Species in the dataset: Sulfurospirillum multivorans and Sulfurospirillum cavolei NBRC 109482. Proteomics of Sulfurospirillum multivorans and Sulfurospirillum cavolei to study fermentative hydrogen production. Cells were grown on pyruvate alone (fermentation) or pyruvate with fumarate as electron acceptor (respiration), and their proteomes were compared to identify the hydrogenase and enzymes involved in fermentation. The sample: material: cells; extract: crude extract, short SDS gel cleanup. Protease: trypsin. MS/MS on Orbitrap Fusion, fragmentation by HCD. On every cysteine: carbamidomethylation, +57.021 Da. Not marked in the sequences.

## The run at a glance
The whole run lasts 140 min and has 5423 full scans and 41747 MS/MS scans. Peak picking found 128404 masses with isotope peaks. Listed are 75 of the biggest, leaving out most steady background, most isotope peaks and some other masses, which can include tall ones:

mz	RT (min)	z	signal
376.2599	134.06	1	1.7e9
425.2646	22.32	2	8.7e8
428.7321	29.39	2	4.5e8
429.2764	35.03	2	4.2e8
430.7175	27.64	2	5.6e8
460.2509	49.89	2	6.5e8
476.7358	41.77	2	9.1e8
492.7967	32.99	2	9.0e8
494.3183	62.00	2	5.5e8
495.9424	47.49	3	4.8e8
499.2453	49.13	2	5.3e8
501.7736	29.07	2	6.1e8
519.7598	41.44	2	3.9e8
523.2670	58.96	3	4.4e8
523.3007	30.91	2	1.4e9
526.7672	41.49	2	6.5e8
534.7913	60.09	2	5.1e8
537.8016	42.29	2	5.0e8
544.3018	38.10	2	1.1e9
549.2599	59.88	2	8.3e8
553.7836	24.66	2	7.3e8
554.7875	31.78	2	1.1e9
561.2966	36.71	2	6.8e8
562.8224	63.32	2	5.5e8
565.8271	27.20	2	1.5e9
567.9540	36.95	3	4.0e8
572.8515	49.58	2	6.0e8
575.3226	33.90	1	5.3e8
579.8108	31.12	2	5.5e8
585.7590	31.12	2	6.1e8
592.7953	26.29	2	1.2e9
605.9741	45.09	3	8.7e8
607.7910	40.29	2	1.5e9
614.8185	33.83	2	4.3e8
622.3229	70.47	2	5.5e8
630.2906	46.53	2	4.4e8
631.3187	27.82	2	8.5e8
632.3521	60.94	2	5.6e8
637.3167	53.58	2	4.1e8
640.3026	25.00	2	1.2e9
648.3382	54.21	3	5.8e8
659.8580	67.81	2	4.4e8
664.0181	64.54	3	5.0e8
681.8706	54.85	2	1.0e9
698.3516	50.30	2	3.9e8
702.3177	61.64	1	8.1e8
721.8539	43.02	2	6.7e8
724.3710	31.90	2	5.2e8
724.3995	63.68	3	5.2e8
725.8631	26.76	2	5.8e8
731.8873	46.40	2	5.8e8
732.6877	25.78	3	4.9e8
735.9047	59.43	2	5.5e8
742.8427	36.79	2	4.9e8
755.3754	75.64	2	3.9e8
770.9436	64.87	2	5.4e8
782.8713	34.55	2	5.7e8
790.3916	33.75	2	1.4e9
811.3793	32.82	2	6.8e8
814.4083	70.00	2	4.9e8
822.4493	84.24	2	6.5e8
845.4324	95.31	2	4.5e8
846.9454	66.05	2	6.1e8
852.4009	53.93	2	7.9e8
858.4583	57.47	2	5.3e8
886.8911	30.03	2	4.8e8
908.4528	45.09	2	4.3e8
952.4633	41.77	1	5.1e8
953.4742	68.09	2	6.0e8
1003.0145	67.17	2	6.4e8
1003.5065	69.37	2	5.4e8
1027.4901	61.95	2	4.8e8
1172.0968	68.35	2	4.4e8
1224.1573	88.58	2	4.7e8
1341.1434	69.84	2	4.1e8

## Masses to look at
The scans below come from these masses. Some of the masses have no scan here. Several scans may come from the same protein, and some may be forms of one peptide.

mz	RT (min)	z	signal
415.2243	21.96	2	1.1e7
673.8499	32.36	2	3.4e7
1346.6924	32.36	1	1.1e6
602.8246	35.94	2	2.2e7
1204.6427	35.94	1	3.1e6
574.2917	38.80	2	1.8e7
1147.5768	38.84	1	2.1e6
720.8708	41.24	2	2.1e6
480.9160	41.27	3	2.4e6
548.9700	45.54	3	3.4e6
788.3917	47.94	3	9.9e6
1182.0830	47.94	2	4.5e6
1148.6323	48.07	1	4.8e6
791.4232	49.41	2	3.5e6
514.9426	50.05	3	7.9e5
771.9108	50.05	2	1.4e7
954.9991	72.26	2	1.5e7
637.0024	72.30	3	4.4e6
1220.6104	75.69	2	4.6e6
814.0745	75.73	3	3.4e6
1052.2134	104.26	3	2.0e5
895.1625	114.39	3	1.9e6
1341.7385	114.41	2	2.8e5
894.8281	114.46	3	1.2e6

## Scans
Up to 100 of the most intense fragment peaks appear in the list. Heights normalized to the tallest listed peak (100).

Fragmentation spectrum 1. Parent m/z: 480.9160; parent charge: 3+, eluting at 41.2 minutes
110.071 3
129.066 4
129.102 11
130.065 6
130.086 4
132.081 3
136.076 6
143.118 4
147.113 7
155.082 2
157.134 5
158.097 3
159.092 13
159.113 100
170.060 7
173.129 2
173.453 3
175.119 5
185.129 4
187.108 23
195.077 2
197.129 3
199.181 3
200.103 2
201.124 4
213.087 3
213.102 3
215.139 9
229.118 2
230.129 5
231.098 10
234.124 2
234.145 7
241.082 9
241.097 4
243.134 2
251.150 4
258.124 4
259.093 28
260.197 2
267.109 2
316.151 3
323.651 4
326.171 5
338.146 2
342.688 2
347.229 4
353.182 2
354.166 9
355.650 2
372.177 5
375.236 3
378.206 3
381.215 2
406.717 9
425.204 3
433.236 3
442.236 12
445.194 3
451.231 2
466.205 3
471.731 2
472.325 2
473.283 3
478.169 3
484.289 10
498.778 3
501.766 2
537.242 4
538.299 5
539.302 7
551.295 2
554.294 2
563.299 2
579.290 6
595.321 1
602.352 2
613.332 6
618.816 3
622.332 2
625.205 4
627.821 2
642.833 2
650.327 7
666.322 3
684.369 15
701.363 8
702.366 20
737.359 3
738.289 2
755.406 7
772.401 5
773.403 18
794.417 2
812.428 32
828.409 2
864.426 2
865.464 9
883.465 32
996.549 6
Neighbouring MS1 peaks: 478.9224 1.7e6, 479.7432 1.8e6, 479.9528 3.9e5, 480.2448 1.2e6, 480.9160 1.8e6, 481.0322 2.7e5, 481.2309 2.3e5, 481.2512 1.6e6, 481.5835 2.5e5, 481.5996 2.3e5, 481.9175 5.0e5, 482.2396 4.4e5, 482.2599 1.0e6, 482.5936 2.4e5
Leading candidate: SVEEIAGAAEHLSK (firm)
From: Methyl-accepting chemotaxis protein (SMUL_0302, A0AA86AJU1)
Identified fragments:
110.07 immonium H
129.07 int AG
129.10 y1-H2O
130.09 y1-NH3
147.11 y1
157.13 int IA-CO
159.11 a2
173.13 int LS-CO
185.13 int IA
187.11 b2
200.10 int AGA
201.12 int LS
215.14 int EI-CO
229.12 int VE
231.10 int EE-CO
234.15 y2
241.08 int EE-H2O
243.13 int EI
251.15 int HL
259.09 int EE
267.11 int EH
316.15 b3
338.15 int AEH
342.69 y6(2+)
347.23 y3
354.17 int EEI-H2O
372.18 int EEI
378.21 y7(2+)
406.72 y8(2+)
442.24 y9(2+)
445.19 b4
451.23 int AEHL
484.29 y4
498.78 y10(2+)
554.29 y11-H2O(2+)
563.30 y11(2+)
595.32 y5-H2O
613.33 y5
618.82 y12-H2O(2+)
627.82 y12(2+)
684.37 y6
755.41 y7
794.42 y8-H2O
812.43 y8
828.41 b9
883.47 y9
996.55 y10
Probably co-isolated: WAYYTVR (2+), giving y1 175.12, b2 258.12, y3 375.24, y4 538.30, y5 701.36, y6 772.40

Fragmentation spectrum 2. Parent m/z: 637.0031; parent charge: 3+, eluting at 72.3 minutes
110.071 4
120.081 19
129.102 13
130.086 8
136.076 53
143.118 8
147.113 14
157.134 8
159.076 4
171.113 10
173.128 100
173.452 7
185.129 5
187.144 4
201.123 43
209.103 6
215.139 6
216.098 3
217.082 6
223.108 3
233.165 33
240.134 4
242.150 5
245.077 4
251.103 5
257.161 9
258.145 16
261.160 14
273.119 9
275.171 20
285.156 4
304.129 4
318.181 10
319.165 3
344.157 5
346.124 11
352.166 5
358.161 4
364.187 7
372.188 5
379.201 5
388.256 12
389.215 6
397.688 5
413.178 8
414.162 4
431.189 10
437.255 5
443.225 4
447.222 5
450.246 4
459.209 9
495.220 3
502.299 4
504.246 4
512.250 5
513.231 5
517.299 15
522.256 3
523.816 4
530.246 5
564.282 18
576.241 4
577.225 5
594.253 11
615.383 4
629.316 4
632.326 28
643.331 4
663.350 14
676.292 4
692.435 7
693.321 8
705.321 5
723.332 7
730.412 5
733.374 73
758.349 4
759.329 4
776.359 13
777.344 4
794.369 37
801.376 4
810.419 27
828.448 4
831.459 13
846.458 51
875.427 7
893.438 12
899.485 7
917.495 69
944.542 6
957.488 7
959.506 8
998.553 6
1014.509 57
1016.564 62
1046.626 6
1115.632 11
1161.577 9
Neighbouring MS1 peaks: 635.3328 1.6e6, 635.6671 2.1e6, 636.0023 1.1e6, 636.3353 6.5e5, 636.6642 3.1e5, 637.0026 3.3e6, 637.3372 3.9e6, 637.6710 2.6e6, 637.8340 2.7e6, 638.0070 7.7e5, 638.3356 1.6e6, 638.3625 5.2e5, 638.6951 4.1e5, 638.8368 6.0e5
Leading candidate: SLYSASNAVVALTDEIQK (firm)
From: Methyl-accepting chemotaxis protein (SMUL_0302, A0AA86AJU1)
Identified fragments:
129.10 y1-H2O
130.09 y1-NH3
136.08 immonium Y
143.12 int AV-CO
147.11 y1
157.13 int AL-CO
159.08 int SA
171.11 int AV
173.13 a2
185.13 int AL
187.14 int LT-CO
201.12 b2
215.14 int LT
217.08 int TD
223.11 int YS-CO
242.15 int IQ
245.08 int DE
251.10 int YS
257.16 y2-H2O
258.15 y2-NH3
273.12 int ASN
275.17 y2
285.16 int NAV
344.16 int ASNA
346.12 int TDE
358.16 int DEI
364.19 b3
372.19 int SNAV
388.26 y3
450.25 y8-H2O(2+)
459.21 int LTDE
504.25 b5-H2O
517.30 y4
522.26 b5
632.33 y5
705.32 b7-H2O
723.33 b7
733.37 y6
776.36 b8-H2O
777.34 b8-NH3
794.37 b8
828.45 y7-H2O
846.46 y7
875.43 b9-H2O
893.44 b9
899.49 y8-H2O
917.50 y8
998.55 y9-H2O
1016.56 y9
1115.63 y10

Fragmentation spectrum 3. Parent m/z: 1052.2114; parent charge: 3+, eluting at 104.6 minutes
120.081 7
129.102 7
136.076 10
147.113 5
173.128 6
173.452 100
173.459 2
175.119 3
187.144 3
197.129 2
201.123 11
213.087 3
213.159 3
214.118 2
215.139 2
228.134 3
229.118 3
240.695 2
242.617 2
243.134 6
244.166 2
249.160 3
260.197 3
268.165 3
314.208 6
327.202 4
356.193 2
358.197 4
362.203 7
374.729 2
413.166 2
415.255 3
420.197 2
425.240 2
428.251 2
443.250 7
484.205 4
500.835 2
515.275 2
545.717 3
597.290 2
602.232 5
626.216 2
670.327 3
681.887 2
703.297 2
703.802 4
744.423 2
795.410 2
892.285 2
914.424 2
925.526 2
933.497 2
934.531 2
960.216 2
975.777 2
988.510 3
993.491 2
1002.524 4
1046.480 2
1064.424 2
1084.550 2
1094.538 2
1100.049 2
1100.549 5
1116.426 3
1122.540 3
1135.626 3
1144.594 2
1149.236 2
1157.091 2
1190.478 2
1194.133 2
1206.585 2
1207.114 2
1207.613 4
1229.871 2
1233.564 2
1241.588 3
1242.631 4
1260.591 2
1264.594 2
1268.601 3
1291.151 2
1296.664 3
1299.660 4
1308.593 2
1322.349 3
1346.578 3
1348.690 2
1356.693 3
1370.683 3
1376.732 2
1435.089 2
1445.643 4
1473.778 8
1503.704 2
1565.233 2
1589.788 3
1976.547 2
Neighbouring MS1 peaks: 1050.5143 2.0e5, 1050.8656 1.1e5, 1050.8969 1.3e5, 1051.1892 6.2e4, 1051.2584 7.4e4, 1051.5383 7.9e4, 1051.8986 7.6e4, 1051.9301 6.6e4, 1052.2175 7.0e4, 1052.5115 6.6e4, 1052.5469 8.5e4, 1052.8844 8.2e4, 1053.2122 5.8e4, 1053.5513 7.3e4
Leading candidate: SLIEINATINVIVQSIVNSSEQMGHNSQK as its M+1 isotope (fair); or SLIEIN[+0.9840]ATINVIVQSIVNSSEQMGHNSQK (speculative)
The 1 Da shift has two readings: isotope or deamidation.
From: Methyl-accepting chemotaxis protein (SMUL_0302, A0AA86AJU1)
Identified fragments under the best match:
129.10 y1-H2O
147.11 y1
173.13 a2
201.12 b2
314.21 b3
362.20 y3
415.26 a4
425.24 b4-H2O
443.25 b4
670.33 y6
993.49 y18(2+)
1100.05 y20(2+)
1100.55 y20(2+)+i
1207.11 y22(2+)
1207.61 y22(2+)+i
1242.63 y23(2+)
1299.66 y24(2+)
1346.58 y12
1445.64 y13

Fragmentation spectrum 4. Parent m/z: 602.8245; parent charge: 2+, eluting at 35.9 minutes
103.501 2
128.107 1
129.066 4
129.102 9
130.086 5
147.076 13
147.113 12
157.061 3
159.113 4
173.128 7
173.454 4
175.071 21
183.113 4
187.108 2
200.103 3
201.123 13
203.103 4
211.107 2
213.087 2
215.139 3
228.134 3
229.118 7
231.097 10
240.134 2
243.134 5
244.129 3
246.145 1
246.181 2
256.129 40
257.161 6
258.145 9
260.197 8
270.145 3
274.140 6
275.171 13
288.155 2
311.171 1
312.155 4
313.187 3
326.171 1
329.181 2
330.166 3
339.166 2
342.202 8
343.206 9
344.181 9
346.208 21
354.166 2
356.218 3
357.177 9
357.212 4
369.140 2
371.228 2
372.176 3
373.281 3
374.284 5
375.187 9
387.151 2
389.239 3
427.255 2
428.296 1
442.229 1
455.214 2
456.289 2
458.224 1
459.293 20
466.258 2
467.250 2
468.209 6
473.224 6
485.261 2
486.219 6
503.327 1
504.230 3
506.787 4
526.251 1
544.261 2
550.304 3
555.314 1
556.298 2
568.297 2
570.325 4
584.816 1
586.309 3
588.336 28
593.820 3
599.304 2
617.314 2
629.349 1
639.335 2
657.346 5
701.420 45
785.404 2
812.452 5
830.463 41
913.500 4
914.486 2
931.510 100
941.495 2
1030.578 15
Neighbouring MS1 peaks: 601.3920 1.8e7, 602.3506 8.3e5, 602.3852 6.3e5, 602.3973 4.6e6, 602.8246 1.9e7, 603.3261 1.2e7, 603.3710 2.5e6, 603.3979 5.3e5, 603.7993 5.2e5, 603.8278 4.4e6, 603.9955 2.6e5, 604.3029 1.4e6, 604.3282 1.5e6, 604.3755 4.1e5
Leading candidate: SSVTEIELAQK (firm)
From: Methyl-accepting chemotaxis protein (SMUL_0302, A0AA86AJU1)
Identified fragments:
129.10 y1-H2O
130.09 y1-NH3
147.08 a2
147.11 y1
157.06 b2-H2O
159.11 int SV-CO
173.13 int VT-CO
175.07 b2
183.11 int VT-H2O
187.11 int SV
200.10 int AQ
201.12 int VT
203.10 int TE-CO
213.09 int TE-H2O
215.14 int EI-CO
231.10 int TE
243.13 int EI
246.15 a3
256.13 b3-H2O
257.16 y2-H2O
258.15 y2-NH3
270.15 int SVT-H2O
274.14 b3
275.17 y2
288.16 int SVT
312.16 int VTE-H2O
313.19 int LAQ
326.17 int TEI-H2O
329.18 y3-NH3
330.17 int VTE
344.18 int TEI
346.21 y3
354.17 int EIE-H2O
356.22 int IEL
357.18 b4-H2O
372.18 int EIE
375.19 b4
427.26 int IELA
442.23 int ELAQ
459.29 y4
466.26 y8(2+)
473.22 int TEIE
485.26 int EIEL
486.22 b5-H2O
504.23 b5
506.79 y9-H2O(2+)
550.30 y10-H2O(2+)
570.33 y5-H2O
588.34 y5
593.82 parent-H2O(2+)
599.30 b6-H2O
617.31 b6
701.42 y6
812.45 y7-H2O
830.46 y7
913.50 y8-H2O
914.49 y8-NH3
931.51 y8
1030.58 y9

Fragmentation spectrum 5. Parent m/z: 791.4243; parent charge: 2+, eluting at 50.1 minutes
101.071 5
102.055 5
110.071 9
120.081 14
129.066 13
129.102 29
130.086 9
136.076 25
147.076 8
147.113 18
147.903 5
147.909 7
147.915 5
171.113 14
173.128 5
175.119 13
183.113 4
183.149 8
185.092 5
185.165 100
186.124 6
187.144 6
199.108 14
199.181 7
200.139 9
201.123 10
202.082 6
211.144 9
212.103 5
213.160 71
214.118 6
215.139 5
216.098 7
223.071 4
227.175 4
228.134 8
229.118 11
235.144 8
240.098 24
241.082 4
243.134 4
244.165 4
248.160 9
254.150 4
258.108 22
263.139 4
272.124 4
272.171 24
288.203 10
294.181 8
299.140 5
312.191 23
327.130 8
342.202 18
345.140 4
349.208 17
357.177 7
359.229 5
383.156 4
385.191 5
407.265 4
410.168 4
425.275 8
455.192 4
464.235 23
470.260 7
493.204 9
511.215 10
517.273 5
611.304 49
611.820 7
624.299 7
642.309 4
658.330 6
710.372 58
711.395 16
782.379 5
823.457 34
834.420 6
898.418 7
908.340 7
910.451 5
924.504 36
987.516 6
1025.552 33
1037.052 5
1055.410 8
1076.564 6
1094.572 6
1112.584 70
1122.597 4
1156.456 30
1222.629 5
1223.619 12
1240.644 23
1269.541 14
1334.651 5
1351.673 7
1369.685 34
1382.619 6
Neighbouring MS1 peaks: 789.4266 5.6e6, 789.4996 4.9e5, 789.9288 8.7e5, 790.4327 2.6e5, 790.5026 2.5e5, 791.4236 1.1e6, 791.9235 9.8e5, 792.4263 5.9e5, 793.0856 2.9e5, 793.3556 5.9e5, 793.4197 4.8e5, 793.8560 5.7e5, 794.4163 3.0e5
Leading candidate: LVEQSTTIVFDTTK (firm)
From: Methyl-accepting chemotaxis protein (SMUL_0302, A0AA86AJU1)
Identified fragments:
101.07 immonium Q
102.06 immonium E
120.08 immonium F
129.10 y1-H2O
130.09 y1-NH3
147.11 y1
185.17 a2
187.14 int TI-CO
201.12 int VE-CO
213.16 b2
215.14 int TI
216.10 int QS
229.12 int VE
240.10 int EQ-H2O
248.16 y2
258.11 int EQ
327.13 int EQS-H2O
342.20 b3
345.14 int EQS
349.21 y3
357.18 int VEQ
464.24 y4
470.26 b4
611.30 y5
611.82 y11-H2O(2+)
710.37 y6
823.46 y7
924.50 y8
1025.55 y9
1094.57 y10-H2O
1112.58 y10
1222.63 y11-H2O
1223.62 y11-NH3
1240.64 y11
1351.67 y12-H2O
1369.69 y12

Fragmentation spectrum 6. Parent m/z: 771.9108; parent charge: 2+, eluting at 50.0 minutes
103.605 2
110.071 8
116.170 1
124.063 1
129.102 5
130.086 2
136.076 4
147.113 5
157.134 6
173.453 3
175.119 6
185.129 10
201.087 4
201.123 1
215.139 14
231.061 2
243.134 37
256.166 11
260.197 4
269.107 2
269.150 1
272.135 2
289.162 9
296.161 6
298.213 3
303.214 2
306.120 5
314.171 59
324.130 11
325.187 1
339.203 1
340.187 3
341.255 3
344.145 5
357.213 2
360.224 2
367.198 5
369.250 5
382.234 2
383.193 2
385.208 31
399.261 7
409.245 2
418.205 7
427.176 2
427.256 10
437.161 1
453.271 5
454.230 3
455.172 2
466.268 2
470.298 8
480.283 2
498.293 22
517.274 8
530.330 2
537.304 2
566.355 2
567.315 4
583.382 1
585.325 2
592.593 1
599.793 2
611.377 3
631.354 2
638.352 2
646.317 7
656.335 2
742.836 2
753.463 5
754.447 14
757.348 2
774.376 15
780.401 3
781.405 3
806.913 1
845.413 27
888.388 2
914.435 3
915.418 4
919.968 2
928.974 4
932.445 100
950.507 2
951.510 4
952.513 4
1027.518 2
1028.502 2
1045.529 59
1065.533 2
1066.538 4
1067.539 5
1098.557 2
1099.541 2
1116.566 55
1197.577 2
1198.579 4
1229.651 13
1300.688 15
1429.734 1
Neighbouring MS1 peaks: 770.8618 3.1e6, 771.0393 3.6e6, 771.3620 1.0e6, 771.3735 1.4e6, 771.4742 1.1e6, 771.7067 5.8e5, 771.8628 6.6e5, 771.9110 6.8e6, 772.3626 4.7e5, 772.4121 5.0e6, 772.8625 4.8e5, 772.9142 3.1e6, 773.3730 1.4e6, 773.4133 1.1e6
Leading candidate: IEALAISAQEVENR (firm)
From: Methyl-accepting chemotaxis protein (SMUL_0302, A0AA86AJU1)
Identified fragments:
157.13 int AL-CO
175.12 y1
185.13 int AL
201.09 int EA
201.12 int IS
215.14 a2
243.13 b2
256.17 int ALA
272.14 y2-NH3
289.16 y2
296.16 b3-H2O
298.21 int LAI
314.17 b3
369.25 int ALAI
385.21 int EALA
399.26 a4
409.25 b4-H2O
418.21 y3
427.26 b4
470.30 a5
480.28 b5-H2O
498.29 b5
517.27 y4
583.38 a6
611.38 b6
646.32 y5
757.35 y6-NH3
774.38 y6
845.41 y7
914.44 y8-H2O
915.42 y8-NH3
932.45 y8
1027.52 y9-H2O
1028.50 y9-NH3
1045.53 y9
1098.56 y10-H2O
1099.54 y10-NH3
1116.57 y10
1229.65 y11
1300.69 y12
1429.73 y13

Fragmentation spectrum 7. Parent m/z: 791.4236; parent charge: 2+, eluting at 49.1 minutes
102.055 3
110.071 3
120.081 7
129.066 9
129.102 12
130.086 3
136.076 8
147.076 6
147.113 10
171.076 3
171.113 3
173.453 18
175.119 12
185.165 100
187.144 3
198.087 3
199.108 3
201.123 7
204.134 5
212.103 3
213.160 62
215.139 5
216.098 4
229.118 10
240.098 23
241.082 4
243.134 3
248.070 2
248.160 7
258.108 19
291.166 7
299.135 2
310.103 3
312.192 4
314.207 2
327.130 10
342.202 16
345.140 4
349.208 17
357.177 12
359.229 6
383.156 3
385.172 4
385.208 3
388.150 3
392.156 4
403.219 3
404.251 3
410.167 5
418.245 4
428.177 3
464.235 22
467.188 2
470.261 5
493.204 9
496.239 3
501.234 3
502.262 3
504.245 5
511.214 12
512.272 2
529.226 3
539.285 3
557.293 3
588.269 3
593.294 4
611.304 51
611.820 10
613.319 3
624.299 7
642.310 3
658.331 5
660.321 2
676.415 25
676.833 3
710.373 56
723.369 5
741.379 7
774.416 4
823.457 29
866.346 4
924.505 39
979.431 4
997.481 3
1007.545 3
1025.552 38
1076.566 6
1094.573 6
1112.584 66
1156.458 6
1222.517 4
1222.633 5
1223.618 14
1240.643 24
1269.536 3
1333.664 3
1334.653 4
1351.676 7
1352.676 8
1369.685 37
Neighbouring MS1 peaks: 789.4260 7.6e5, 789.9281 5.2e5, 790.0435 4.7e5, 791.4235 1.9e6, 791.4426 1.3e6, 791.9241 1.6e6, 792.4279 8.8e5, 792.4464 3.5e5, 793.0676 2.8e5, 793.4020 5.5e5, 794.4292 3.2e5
The same precursor as scan 5. The peaks in common include that scan's y5, y6, y7, y8, y9, y10, y11 and y12.
Leading candidate: LVEQSTTIVFDTTK (firm)
From: Methyl-accepting chemotaxis protein (SMUL_0302, A0AA86AJU1)
Identified fragments:
102.06 immonium E
120.08 immonium F
129.10 y1-H2O
130.09 y1-NH3
147.11 y1
185.17 a2
187.14 int TI-CO
198.09 int QS-H2O
201.12 int VE-CO
213.16 b2
215.14 int TI
216.10 int QS
229.12 int VE
240.10 int EQ-H2O
248.16 y2
258.11 int EQ
314.21 a3
327.13 int EQS-H2O
342.20 b3
345.14 int EQS
349.21 y3
357.18 int VEQ
403.22 int STTI
464.24 y4
470.26 b4
539.29 b5-H2O
557.29 b5
593.29 y5-H2O
611.30 y5
611.82 y11-H2O(2+)
676.83 y12-NH3(2+)
710.37 y6
741.38 b7-H2O
823.46 y7
924.51 y8
1007.55 y9-H2O
1025.55 y9
1094.57 y10-H2O
1112.58 y10
1222.63 y11-H2O
1223.62 y11-NH3
1240.64 y11
1351.68 y12-H2O
1352.68 y12-H2O+i
1369.69 y12

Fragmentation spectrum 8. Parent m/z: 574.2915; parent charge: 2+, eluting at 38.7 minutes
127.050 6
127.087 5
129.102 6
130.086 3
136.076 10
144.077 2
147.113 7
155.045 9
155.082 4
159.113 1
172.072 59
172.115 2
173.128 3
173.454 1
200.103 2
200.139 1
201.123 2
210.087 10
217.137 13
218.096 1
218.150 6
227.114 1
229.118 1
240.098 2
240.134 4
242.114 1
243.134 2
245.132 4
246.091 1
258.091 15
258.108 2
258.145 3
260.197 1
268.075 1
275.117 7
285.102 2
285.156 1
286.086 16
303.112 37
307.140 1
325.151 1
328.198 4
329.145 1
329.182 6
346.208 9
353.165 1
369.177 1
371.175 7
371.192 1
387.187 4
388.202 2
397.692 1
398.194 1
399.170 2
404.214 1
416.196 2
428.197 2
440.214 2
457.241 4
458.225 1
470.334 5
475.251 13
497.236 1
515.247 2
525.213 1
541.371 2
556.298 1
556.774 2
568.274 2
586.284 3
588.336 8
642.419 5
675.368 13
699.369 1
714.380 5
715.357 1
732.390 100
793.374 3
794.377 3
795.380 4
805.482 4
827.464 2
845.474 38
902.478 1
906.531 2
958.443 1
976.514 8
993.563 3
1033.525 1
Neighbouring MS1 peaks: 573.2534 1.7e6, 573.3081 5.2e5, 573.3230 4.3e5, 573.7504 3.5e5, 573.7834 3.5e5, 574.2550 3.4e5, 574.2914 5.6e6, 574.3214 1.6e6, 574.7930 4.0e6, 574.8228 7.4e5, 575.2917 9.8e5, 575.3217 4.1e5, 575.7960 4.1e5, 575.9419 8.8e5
Leading candidate: GNMLGSIEQAK (firm)
From: Methyl-accepting chemotaxis protein (SMUL_0302, A0AA86AJU1)
Identified fragments:
129.10 y1-H2O
130.09 y1-NH3
144.08 a2
147.11 y1
155.05 b2-NH3
172.07 b2
200.10 int QA
200.14 y2-H2O
201.12 y2-NH3
217.14 int ML-CO
218.10 int NM-CO
218.15 y2
240.10 int EQ-H2O
240.13 int LGS-H2O
243.13 int IE
245.13 int ML
246.09 int NM
258.11 int EQ
258.15 int LGS
275.12 a3
285.10 b3-H2O
286.09 b3-NH3
303.11 b3
328.20 y3-H2O
329.15 int EQA
329.18 y3-NH3
346.21 y3
371.19 int IEQ
387.19 int GSIE
388.20 a4
399.17 b4-NH3
416.20 b4
457.24 y4-H2O
458.23 y4-NH3
475.25 y4
588.34 y5
675.37 y6
714.38 y7-H2O
715.36 y7-NH3
732.39 y7
827.46 y8-H2O
845.47 y8
976.51 y9

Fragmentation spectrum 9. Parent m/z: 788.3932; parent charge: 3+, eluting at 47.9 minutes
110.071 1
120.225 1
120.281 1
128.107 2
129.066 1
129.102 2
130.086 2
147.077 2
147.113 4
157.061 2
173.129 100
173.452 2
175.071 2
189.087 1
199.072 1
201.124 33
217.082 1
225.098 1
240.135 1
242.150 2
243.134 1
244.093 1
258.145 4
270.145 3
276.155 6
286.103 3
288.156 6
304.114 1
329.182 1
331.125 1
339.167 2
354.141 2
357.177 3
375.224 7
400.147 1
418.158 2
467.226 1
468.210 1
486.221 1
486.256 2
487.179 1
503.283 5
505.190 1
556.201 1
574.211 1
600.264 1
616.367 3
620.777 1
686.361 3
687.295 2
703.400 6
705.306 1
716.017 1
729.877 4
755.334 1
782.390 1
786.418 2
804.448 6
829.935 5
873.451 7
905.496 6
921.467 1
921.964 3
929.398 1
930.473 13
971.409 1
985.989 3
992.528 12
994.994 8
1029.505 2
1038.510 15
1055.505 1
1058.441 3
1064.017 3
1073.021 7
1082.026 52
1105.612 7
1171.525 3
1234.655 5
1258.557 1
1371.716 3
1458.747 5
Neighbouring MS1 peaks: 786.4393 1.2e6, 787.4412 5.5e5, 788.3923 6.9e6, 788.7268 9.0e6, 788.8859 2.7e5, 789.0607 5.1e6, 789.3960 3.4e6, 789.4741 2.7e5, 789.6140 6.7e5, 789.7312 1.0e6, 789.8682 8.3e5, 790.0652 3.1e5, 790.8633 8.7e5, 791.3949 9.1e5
Leading candidate: SLSSENSSISHELSTTSLQVEK (firm)
From: Methyl-accepting chemotaxis protein (SMUL_0302, A0AA86AJU1)
Identified fragments:
110.07 immonium H
129.10 y1-H2O
130.09 y1-NH3
147.08 int SS-CO
147.11 y1
157.06 int SS-H2O
173.13 a2
175.07 int SS
189.09 int ST
199.07 int SE-H2O
201.12 b2
217.08 int SE
225.10 int SH
242.15 int LQ
243.13 int EL
244.09 int EN
258.15 y2-H2O
270.15 b3-H2O
276.16 y2
286.10 int SSE-H2O
288.16 b3
304.11 int SSE
329.18 int SLQ
331.13 int SEN
354.14 int SHE
357.18 b4-H2O
375.22 y3
418.16 int SSEN
467.23 int ISHE
486.22 b5-H2O
486.26 y4-NH3
503.28 y4
600.26 b6-H2O
616.37 y5
620.78 b12-H2O(2+)
686.36 y12(2+)
687.30 b7-H2O
703.40 y6
705.31 b7
729.88 y13(2+)
782.39 parent-H2O(3+)
786.42 y14(2+)
804.45 y7
829.94 y15(2+)
873.45 y16(2+)
905.50 y8
921.47 y17-H2O(2+)
921.96 y17-NH3(2+)
930.47 y17(2+)
985.99 y18-H2O(2+)
992.53 y9
994.99 y18(2+)
1029.51 y19-H2O(2+)
1038.51 y19(2+)
1073.02 y20-H2O(2+)
1082.03 y20(2+)
1105.61 y10
1234.66 y11
1258.56 b12
1371.72 y12
1458.75 y13

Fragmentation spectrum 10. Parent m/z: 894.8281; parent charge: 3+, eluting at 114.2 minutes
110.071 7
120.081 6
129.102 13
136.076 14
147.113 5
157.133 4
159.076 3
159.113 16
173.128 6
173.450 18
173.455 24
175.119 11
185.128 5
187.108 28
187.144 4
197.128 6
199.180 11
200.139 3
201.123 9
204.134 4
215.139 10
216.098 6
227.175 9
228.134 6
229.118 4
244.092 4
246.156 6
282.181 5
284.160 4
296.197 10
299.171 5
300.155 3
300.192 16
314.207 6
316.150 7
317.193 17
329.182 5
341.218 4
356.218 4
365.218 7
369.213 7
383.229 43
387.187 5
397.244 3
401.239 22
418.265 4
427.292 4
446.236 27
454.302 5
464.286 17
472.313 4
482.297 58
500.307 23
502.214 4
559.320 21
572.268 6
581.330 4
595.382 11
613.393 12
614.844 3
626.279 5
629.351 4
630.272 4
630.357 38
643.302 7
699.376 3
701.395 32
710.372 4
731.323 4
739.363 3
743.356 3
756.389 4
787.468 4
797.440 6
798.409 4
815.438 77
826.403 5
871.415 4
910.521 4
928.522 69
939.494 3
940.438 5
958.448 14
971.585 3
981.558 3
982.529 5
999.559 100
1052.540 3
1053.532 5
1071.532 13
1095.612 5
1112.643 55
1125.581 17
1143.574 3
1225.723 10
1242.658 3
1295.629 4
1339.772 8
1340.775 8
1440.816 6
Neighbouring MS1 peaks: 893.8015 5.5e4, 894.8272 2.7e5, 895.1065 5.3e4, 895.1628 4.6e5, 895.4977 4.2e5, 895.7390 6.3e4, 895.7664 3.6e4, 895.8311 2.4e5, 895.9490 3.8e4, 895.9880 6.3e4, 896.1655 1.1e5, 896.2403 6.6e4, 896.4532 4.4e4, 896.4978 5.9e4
Leading candidate: SVLTVISDIADQTNLLALNAAIEAAR (firm)
From: Methyl-accepting chemotaxis protein (SMUL_0302, A0AA86AJU1)
Identified fragments:
157.13 int IA-CO
159.11 a2
173.13 int TV-CO
175.12 y1
185.13 int IA
187.11 b2
187.14 int LT-CO
197.13 int LT-H2O
199.18 int LL-CO
200.14 int NL-CO
201.12 int TV
215.14 int LT
216.10 int TN
227.18 int LL
228.13 int NL
229.12 int DI
244.09 int DQ
246.16 y2
282.18 b3-H2O
296.20 int VLT-H2O
299.17 int ALN
300.16 int DIA
300.19 b3
314.21 int VLT
316.15 int ISD
317.19 y3
329.18 int TNL
341.22 int NLL
383.23 b4-H2O
387.19 int SDIA
401.24 b4
427.29 int LTVI
446.24 y4
472.31 a5
482.30 b5-H2O
500.31 b5
559.32 y5
595.38 b6-H2O
613.39 b6
630.36 y6
701.40 y7
797.44 b8-H2O
798.41 y8-NH3
910.52 b9-H2O
981.56 b10-H2O
982.53 y10-NH3
1095.61 y11-NH3
1112.64 y11
1225.72 y12
1242.66 b12
1339.77 y13
1340.78 y13+i
1440.82 y14

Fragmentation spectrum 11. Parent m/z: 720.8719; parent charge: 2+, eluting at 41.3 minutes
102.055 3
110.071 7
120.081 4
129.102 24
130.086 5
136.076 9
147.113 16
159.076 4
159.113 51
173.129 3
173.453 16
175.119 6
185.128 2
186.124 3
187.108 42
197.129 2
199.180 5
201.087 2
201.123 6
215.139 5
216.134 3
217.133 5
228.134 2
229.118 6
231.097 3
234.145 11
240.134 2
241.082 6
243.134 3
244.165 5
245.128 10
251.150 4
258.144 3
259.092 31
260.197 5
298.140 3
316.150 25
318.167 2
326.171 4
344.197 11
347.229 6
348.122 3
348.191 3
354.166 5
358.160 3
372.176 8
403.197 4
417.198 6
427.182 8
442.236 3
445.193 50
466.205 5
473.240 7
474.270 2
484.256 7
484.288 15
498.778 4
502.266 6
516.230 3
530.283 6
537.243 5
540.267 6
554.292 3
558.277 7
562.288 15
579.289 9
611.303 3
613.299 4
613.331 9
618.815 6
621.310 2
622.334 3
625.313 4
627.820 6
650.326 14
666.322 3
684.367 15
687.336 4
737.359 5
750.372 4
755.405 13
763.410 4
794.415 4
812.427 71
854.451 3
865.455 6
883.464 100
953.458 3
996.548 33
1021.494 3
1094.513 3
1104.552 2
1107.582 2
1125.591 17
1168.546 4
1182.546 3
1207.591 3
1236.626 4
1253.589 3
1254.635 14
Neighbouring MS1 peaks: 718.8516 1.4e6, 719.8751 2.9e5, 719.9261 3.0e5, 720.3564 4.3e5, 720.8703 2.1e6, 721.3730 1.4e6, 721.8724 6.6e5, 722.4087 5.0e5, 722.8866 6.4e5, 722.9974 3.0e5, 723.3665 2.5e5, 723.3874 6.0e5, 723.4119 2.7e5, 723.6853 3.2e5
Same neutral mass as scan 1, at another charge and at about the same time. Shared peaks include scan 1's y6, y7, y8, y9, y9(2+), y10, y10(2+) and y12(2+).
Leading candidate: SVEEIAGAAEHLSK (firm)
From: Methyl-accepting chemotaxis protein (SMUL_0302, A0AA86AJU1)
Identified fragments:
102.06 immonium E
110.07 immonium H
129.10 y1-H2O
130.09 y1-NH3
147.11 y1
159.11 a2
173.13 int LS-CO
185.13 int IA
187.11 b2
201.09 int AE
201.12 int LS
215.14 int EI-CO
216.13 y2-H2O
229.12 int VE
231.10 int EE-CO
234.15 y2
241.08 int EE-H2O
243.13 int EI
251.15 int HL
259.09 int EE
298.14 b3-H2O
316.15 b3
347.23 y3
354.17 int EEI-H2O
358.16 int VEE
372.18 int EEI
417.20 a4
427.18 b4-H2O
442.24 y9(2+)
445.19 b4
484.29 y4
498.78 y10(2+)
530.28 a5
540.27 b5-H2O
554.29 y11-H2O(2+)
558.28 b5
611.30 b6-H2O
613.33 y5
618.82 y12-H2O(2+)
627.82 y12(2+)
684.37 y6
755.41 y7
794.42 y8-H2O
812.43 y8
865.46 y9-H2O
883.46 y9
996.55 y10
1094.51 b11
1107.58 y11-H2O
1125.59 y11
1207.59 b12
1236.63 y12-H2O
1254.64 y12

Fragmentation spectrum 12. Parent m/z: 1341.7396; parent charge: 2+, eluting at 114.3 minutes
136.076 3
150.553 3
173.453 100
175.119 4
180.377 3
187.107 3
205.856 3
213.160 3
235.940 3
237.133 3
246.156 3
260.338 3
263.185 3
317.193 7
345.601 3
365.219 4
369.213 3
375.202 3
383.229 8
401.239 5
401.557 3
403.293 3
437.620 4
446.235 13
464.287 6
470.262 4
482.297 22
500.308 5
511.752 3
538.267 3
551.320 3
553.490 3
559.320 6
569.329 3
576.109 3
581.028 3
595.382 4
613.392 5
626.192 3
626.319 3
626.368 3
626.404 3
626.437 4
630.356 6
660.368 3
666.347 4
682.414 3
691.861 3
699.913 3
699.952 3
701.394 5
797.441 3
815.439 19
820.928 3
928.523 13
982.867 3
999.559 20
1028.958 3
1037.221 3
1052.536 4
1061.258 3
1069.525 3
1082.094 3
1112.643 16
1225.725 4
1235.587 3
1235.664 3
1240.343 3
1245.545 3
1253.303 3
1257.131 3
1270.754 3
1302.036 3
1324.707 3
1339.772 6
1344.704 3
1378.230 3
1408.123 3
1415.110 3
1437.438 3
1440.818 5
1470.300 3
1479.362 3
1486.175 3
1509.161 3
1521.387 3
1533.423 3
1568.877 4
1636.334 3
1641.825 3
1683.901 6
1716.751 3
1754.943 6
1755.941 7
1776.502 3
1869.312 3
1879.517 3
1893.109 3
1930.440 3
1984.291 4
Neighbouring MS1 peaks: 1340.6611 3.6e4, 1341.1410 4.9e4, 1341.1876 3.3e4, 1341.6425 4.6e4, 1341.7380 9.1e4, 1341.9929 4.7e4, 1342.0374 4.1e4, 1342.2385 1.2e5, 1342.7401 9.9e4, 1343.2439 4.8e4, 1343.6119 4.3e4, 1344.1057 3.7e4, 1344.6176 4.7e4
Same neutral mass as scan 10, in a different charge state and at about the same time. Recurring here: scan 10's y4, y5, y6, y7, y11, y12, y13 and y14.
Leading candidate: SVLTVISDIADQTNLLALNAAIEAAR (firm)
From: Methyl-accepting chemotaxis protein (SMUL_0302, A0AA86AJU1)
Identified fragments:
175.12 y1
187.11 b2
246.16 y2
317.19 y3
383.23 b4-H2O
401.24 b4
446.24 y4
482.30 b5-H2O
500.31 b5
559.32 y5
595.38 b6-H2O
613.39 b6
630.36 y6
682.41 b7-H2O
701.39 y7
797.44 b8-H2O
1112.64 y11
1225.73 y12
1339.77 y13
1440.82 y14
1568.88 y15
1683.90 b16
1754.94 b17
1755.94 b17+i

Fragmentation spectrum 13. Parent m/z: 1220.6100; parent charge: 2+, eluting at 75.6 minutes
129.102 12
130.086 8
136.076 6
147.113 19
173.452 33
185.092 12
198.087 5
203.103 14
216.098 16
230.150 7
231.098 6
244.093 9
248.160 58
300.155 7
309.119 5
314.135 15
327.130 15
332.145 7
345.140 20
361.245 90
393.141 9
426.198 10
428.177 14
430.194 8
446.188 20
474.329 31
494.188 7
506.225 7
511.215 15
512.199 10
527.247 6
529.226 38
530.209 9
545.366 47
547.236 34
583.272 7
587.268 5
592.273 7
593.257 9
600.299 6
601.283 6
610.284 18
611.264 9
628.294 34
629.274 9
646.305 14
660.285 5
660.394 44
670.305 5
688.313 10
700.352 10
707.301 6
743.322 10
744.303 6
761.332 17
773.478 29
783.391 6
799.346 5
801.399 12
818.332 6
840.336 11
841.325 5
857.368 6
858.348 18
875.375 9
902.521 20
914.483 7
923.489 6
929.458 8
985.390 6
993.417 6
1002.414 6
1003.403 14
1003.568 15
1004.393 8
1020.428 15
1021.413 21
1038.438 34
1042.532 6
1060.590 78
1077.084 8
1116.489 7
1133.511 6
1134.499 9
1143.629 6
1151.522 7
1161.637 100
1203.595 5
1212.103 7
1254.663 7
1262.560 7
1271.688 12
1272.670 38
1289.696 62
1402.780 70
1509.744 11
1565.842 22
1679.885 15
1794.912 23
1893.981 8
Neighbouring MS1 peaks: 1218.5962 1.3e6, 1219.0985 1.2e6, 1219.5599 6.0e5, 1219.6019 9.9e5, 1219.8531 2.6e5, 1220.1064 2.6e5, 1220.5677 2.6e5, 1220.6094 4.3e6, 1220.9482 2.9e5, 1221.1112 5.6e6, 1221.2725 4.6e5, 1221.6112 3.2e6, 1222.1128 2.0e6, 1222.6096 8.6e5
Leading candidate: TTENTVDNYLQTGTEIDAIITK (firm)
From: Methyl-accepting chemotaxis protein (SMUL_0302, A0AA86AJU1)
Identified fragments:
129.10 y1-H2O
130.09 y1-NH3
136.08 immonium Y
147.11 y1
185.09 b2-H2O
198.09 int NT-H2O
203.10 b2
216.10 int NT
230.15 y2-H2O
231.10 int TE
244.09 int EN
248.16 y2
300.16 int IDA
314.14 b3-H2O
327.13 int TEN-H2O
332.15 b3
345.14 int TEN
361.25 y3
393.14 int DNY
428.18 b4-H2O
430.19 int NTVD
446.19 b4
474.33 y4
506.23 int DNYL
529.23 b5-H2O
530.21 b5-NH3
545.37 y5
547.24 b5
628.29 b6-H2O
629.27 b6-NH3
646.31 b6
660.39 y6
743.32 b7-H2O
744.30 b7-NH3
761.33 b7
773.48 y7
857.37 b8-H2O
858.35 b8-NH3
875.38 b8
902.52 y8
1003.57 y9
1020.43 b9-H2O
1021.41 b9-NH3
1038.44 b9
1060.59 y10
1133.51 b10-H2O
1134.50 b10-NH3
1143.63 y11-H2O
1151.52 b10
1161.64 y11
1212.10 parent-NH3(2+)
1262.56 b11-NH3
1271.69 y12-H2O
1272.67 y12-NH3
1289.70 y12
1402.78 y13
1565.84 y14
1679.89 y15
1794.91 y16
1893.98 y17

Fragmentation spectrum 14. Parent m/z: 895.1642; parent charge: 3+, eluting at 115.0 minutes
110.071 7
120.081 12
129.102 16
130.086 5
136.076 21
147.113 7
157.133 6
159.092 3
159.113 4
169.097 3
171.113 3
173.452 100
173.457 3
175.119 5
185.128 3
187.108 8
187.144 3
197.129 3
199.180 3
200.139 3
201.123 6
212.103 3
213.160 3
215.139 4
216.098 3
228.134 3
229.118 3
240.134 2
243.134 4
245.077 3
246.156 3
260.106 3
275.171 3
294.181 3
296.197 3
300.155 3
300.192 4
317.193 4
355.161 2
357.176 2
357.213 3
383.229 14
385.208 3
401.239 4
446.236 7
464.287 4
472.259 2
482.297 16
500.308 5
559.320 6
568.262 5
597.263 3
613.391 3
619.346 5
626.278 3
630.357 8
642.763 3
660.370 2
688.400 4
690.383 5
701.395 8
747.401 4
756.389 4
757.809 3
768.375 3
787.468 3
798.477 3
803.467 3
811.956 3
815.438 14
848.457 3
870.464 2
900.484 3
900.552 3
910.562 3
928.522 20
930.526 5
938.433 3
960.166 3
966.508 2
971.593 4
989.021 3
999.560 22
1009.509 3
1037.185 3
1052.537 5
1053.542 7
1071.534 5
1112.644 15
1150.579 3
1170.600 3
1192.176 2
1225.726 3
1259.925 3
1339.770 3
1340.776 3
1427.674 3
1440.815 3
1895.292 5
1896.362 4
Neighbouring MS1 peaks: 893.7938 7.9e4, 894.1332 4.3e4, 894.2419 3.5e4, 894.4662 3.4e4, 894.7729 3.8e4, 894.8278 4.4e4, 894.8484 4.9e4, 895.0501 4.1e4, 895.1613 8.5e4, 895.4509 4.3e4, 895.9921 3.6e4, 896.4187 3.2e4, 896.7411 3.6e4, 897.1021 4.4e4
Leading candidate: SVLTVISDIADQTNLLALNAAIEAAR as its M+1 isotope (firm)
From: Methyl-accepting chemotaxis protein (SMUL_0302, A0AA86AJU1)
Identified fragments:
159.11 a2
169.10 b2-H2O
175.12 y1
187.11 b2
246.16 y2
300.16 int DIA
300.19 b3
317.19 y3
383.23 b4-H2O
385.21 int AAIE
401.24 b4
446.24 y4
482.30 b5-H2O
500.31 b5
559.32 y5
613.39 b6
630.36 y6
701.40 y7
1112.64 y11
1225.73 y12
1339.77 y13
1340.78 y13+i
1440.82 y14

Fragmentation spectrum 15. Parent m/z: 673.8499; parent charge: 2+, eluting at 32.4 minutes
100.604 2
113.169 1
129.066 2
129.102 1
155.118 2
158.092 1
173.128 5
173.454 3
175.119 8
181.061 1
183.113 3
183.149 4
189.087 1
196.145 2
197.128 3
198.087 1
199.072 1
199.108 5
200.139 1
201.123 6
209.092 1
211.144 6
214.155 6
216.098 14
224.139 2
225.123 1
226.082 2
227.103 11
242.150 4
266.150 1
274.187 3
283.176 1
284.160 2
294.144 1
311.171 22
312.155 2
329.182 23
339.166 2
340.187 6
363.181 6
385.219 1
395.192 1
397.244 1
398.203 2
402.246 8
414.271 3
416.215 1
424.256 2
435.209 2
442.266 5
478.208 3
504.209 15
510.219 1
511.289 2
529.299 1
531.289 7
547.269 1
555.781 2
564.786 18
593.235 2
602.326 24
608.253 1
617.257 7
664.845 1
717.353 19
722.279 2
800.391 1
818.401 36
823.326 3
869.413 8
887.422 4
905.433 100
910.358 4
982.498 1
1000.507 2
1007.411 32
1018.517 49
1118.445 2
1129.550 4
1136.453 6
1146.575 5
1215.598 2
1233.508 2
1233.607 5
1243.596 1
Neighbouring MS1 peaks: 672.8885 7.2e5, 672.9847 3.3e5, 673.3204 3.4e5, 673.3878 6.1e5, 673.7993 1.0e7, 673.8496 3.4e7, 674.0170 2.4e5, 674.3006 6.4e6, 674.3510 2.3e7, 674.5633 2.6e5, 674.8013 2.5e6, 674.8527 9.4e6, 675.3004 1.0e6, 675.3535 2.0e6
Leading candidate: LSQLSTDAEQVR (firm)
From: Methyl-accepting chemotaxis protein (SMUL_0302, A0AA86AJU1)
Identified fragments:
158.09 y1-NH3
173.13 a2
175.12 y1
183.11 b2-H2O
189.09 int ST
198.09 int SQ-H2O
201.12 b2
214.16 int QL-CO
216.10 int SQ
242.15 int QL
274.19 y2
311.17 b3-H2O
312.16 b3-NH3
329.18 b3
385.22 y3-NH3
402.25 y3
414.27 a4
416.22 int SQLS
424.26 b4-H2O
442.27 b4
511.29 b5-H2O
529.30 b5
531.29 y4
564.79 y10-H2O(2+)
602.33 y5
664.85 parent-H2O(2+)
717.35 y6
800.39 y7-H2O
818.40 y7
887.42 y8-H2O
905.43 y8
1000.51 y9-H2O
1018.52 y9
1129.55 y10-NH3
1146.58 y10
1215.60 y11-H2O
1233.61 y11
Probably co-isolated: LPEPSTEDDGMR (2+), giving b2 211.14, b3 340.19, y3 363.18, y4 478.21, y5 593.24, y6 722.28, y7 823.33, y8 910.36, y9 1007.41, y10 1136.45, y11 1233.51

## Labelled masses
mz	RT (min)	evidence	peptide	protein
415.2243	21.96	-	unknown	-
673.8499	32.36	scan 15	LSQLSTDAEQVR	Methyl-accepting chemotaxis protein (A0AA86AJU1)
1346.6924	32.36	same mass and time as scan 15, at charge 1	LSQLSTDAEQVR	Methyl-accepting chemotaxis protein (A0AA86AJU1)
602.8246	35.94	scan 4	SSVTEIELAQK	Methyl-accepting chemotaxis protein (A0AA86AJU1)
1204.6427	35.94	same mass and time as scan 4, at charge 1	SSVTEIELAQK	Methyl-accepting chemotaxis protein (A0AA86AJU1)
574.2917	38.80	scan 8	GNMLGSIEQAK	Methyl-accepting chemotaxis protein (A0AA86AJU1)
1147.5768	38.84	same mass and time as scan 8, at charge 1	GNMLGSIEQAK	Methyl-accepting chemotaxis protein (A0AA86AJU1)
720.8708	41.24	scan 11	SVEEIAGAAEHLSK	Methyl-accepting chemotaxis protein (A0AA86AJU1)
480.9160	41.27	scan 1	SVEEIAGAAEHLSK	Methyl-accepting chemotaxis protein (A0AA86AJU1)
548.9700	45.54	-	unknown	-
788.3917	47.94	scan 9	SLSSENSSISHELSTTSLQVEK	Methyl-accepting chemotaxis protein (A0AA86AJU1)
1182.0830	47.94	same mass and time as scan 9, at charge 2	SLSSENSSISHELSTTSLQVEK	Methyl-accepting chemotaxis protein (A0AA86AJU1)
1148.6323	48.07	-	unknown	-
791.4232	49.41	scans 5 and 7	LVEQSTTIVFDTTK	Methyl-accepting chemotaxis protein (A0AA86AJU1)
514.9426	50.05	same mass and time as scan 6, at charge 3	IEALAISAQEVENR	Methyl-accepting chemotaxis protein (A0AA86AJU1)
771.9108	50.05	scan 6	IEALAISAQEVENR	Methyl-accepting chemotaxis protein (A0AA86AJU1)
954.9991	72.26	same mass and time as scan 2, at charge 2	SLYSASNAVVALTDEIQK	Methyl-accepting chemotaxis protein (A0AA86AJU1)
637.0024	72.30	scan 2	SLYSASNAVVALTDEIQK	Methyl-accepting chemotaxis protein (A0AA86AJU1)
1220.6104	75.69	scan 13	TTENTVDNYLQTGTEIDAIITK	Methyl-accepting chemotaxis protein (A0AA86AJU1)
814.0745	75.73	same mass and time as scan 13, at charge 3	TTENTVDNYLQTGTEIDAIITK	Methyl-accepting chemotaxis protein (A0AA86AJU1)
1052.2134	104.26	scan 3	SLIEINATINVIVQSIVNSSEQMGHNSQK as its M+1 isotope (uncertain)	Methyl-accepting chemotaxis protein (A0AA86AJU1)
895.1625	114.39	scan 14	SVLTVISDIADQTNLLALNAAIEAAR as its M+1 isotope	Methyl-accepting chemotaxis protein (A0AA86AJU1)
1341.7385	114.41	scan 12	SVLTVISDIADQTNLLALNAAIEAAR	Methyl-accepting chemotaxis protein (A0AA86AJU1)
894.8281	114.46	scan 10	SVLTVISDIADQTNLLALNAAIEAAR	Methyl-accepting chemotaxis protein (A0AA86AJU1)

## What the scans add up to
- Scans 1, 2, 3, 4, 5, 6, 7, 8, 9, 10, 11, 12, 13, 14 and 15: 11 peptides of Methyl-accepting chemotaxis protein (SMUL_0302, A0AA86AJU1). These scans cover residues 383-418, 425-435, 447-513, 538-580, 594-615 and 629-642 of its 656 residues.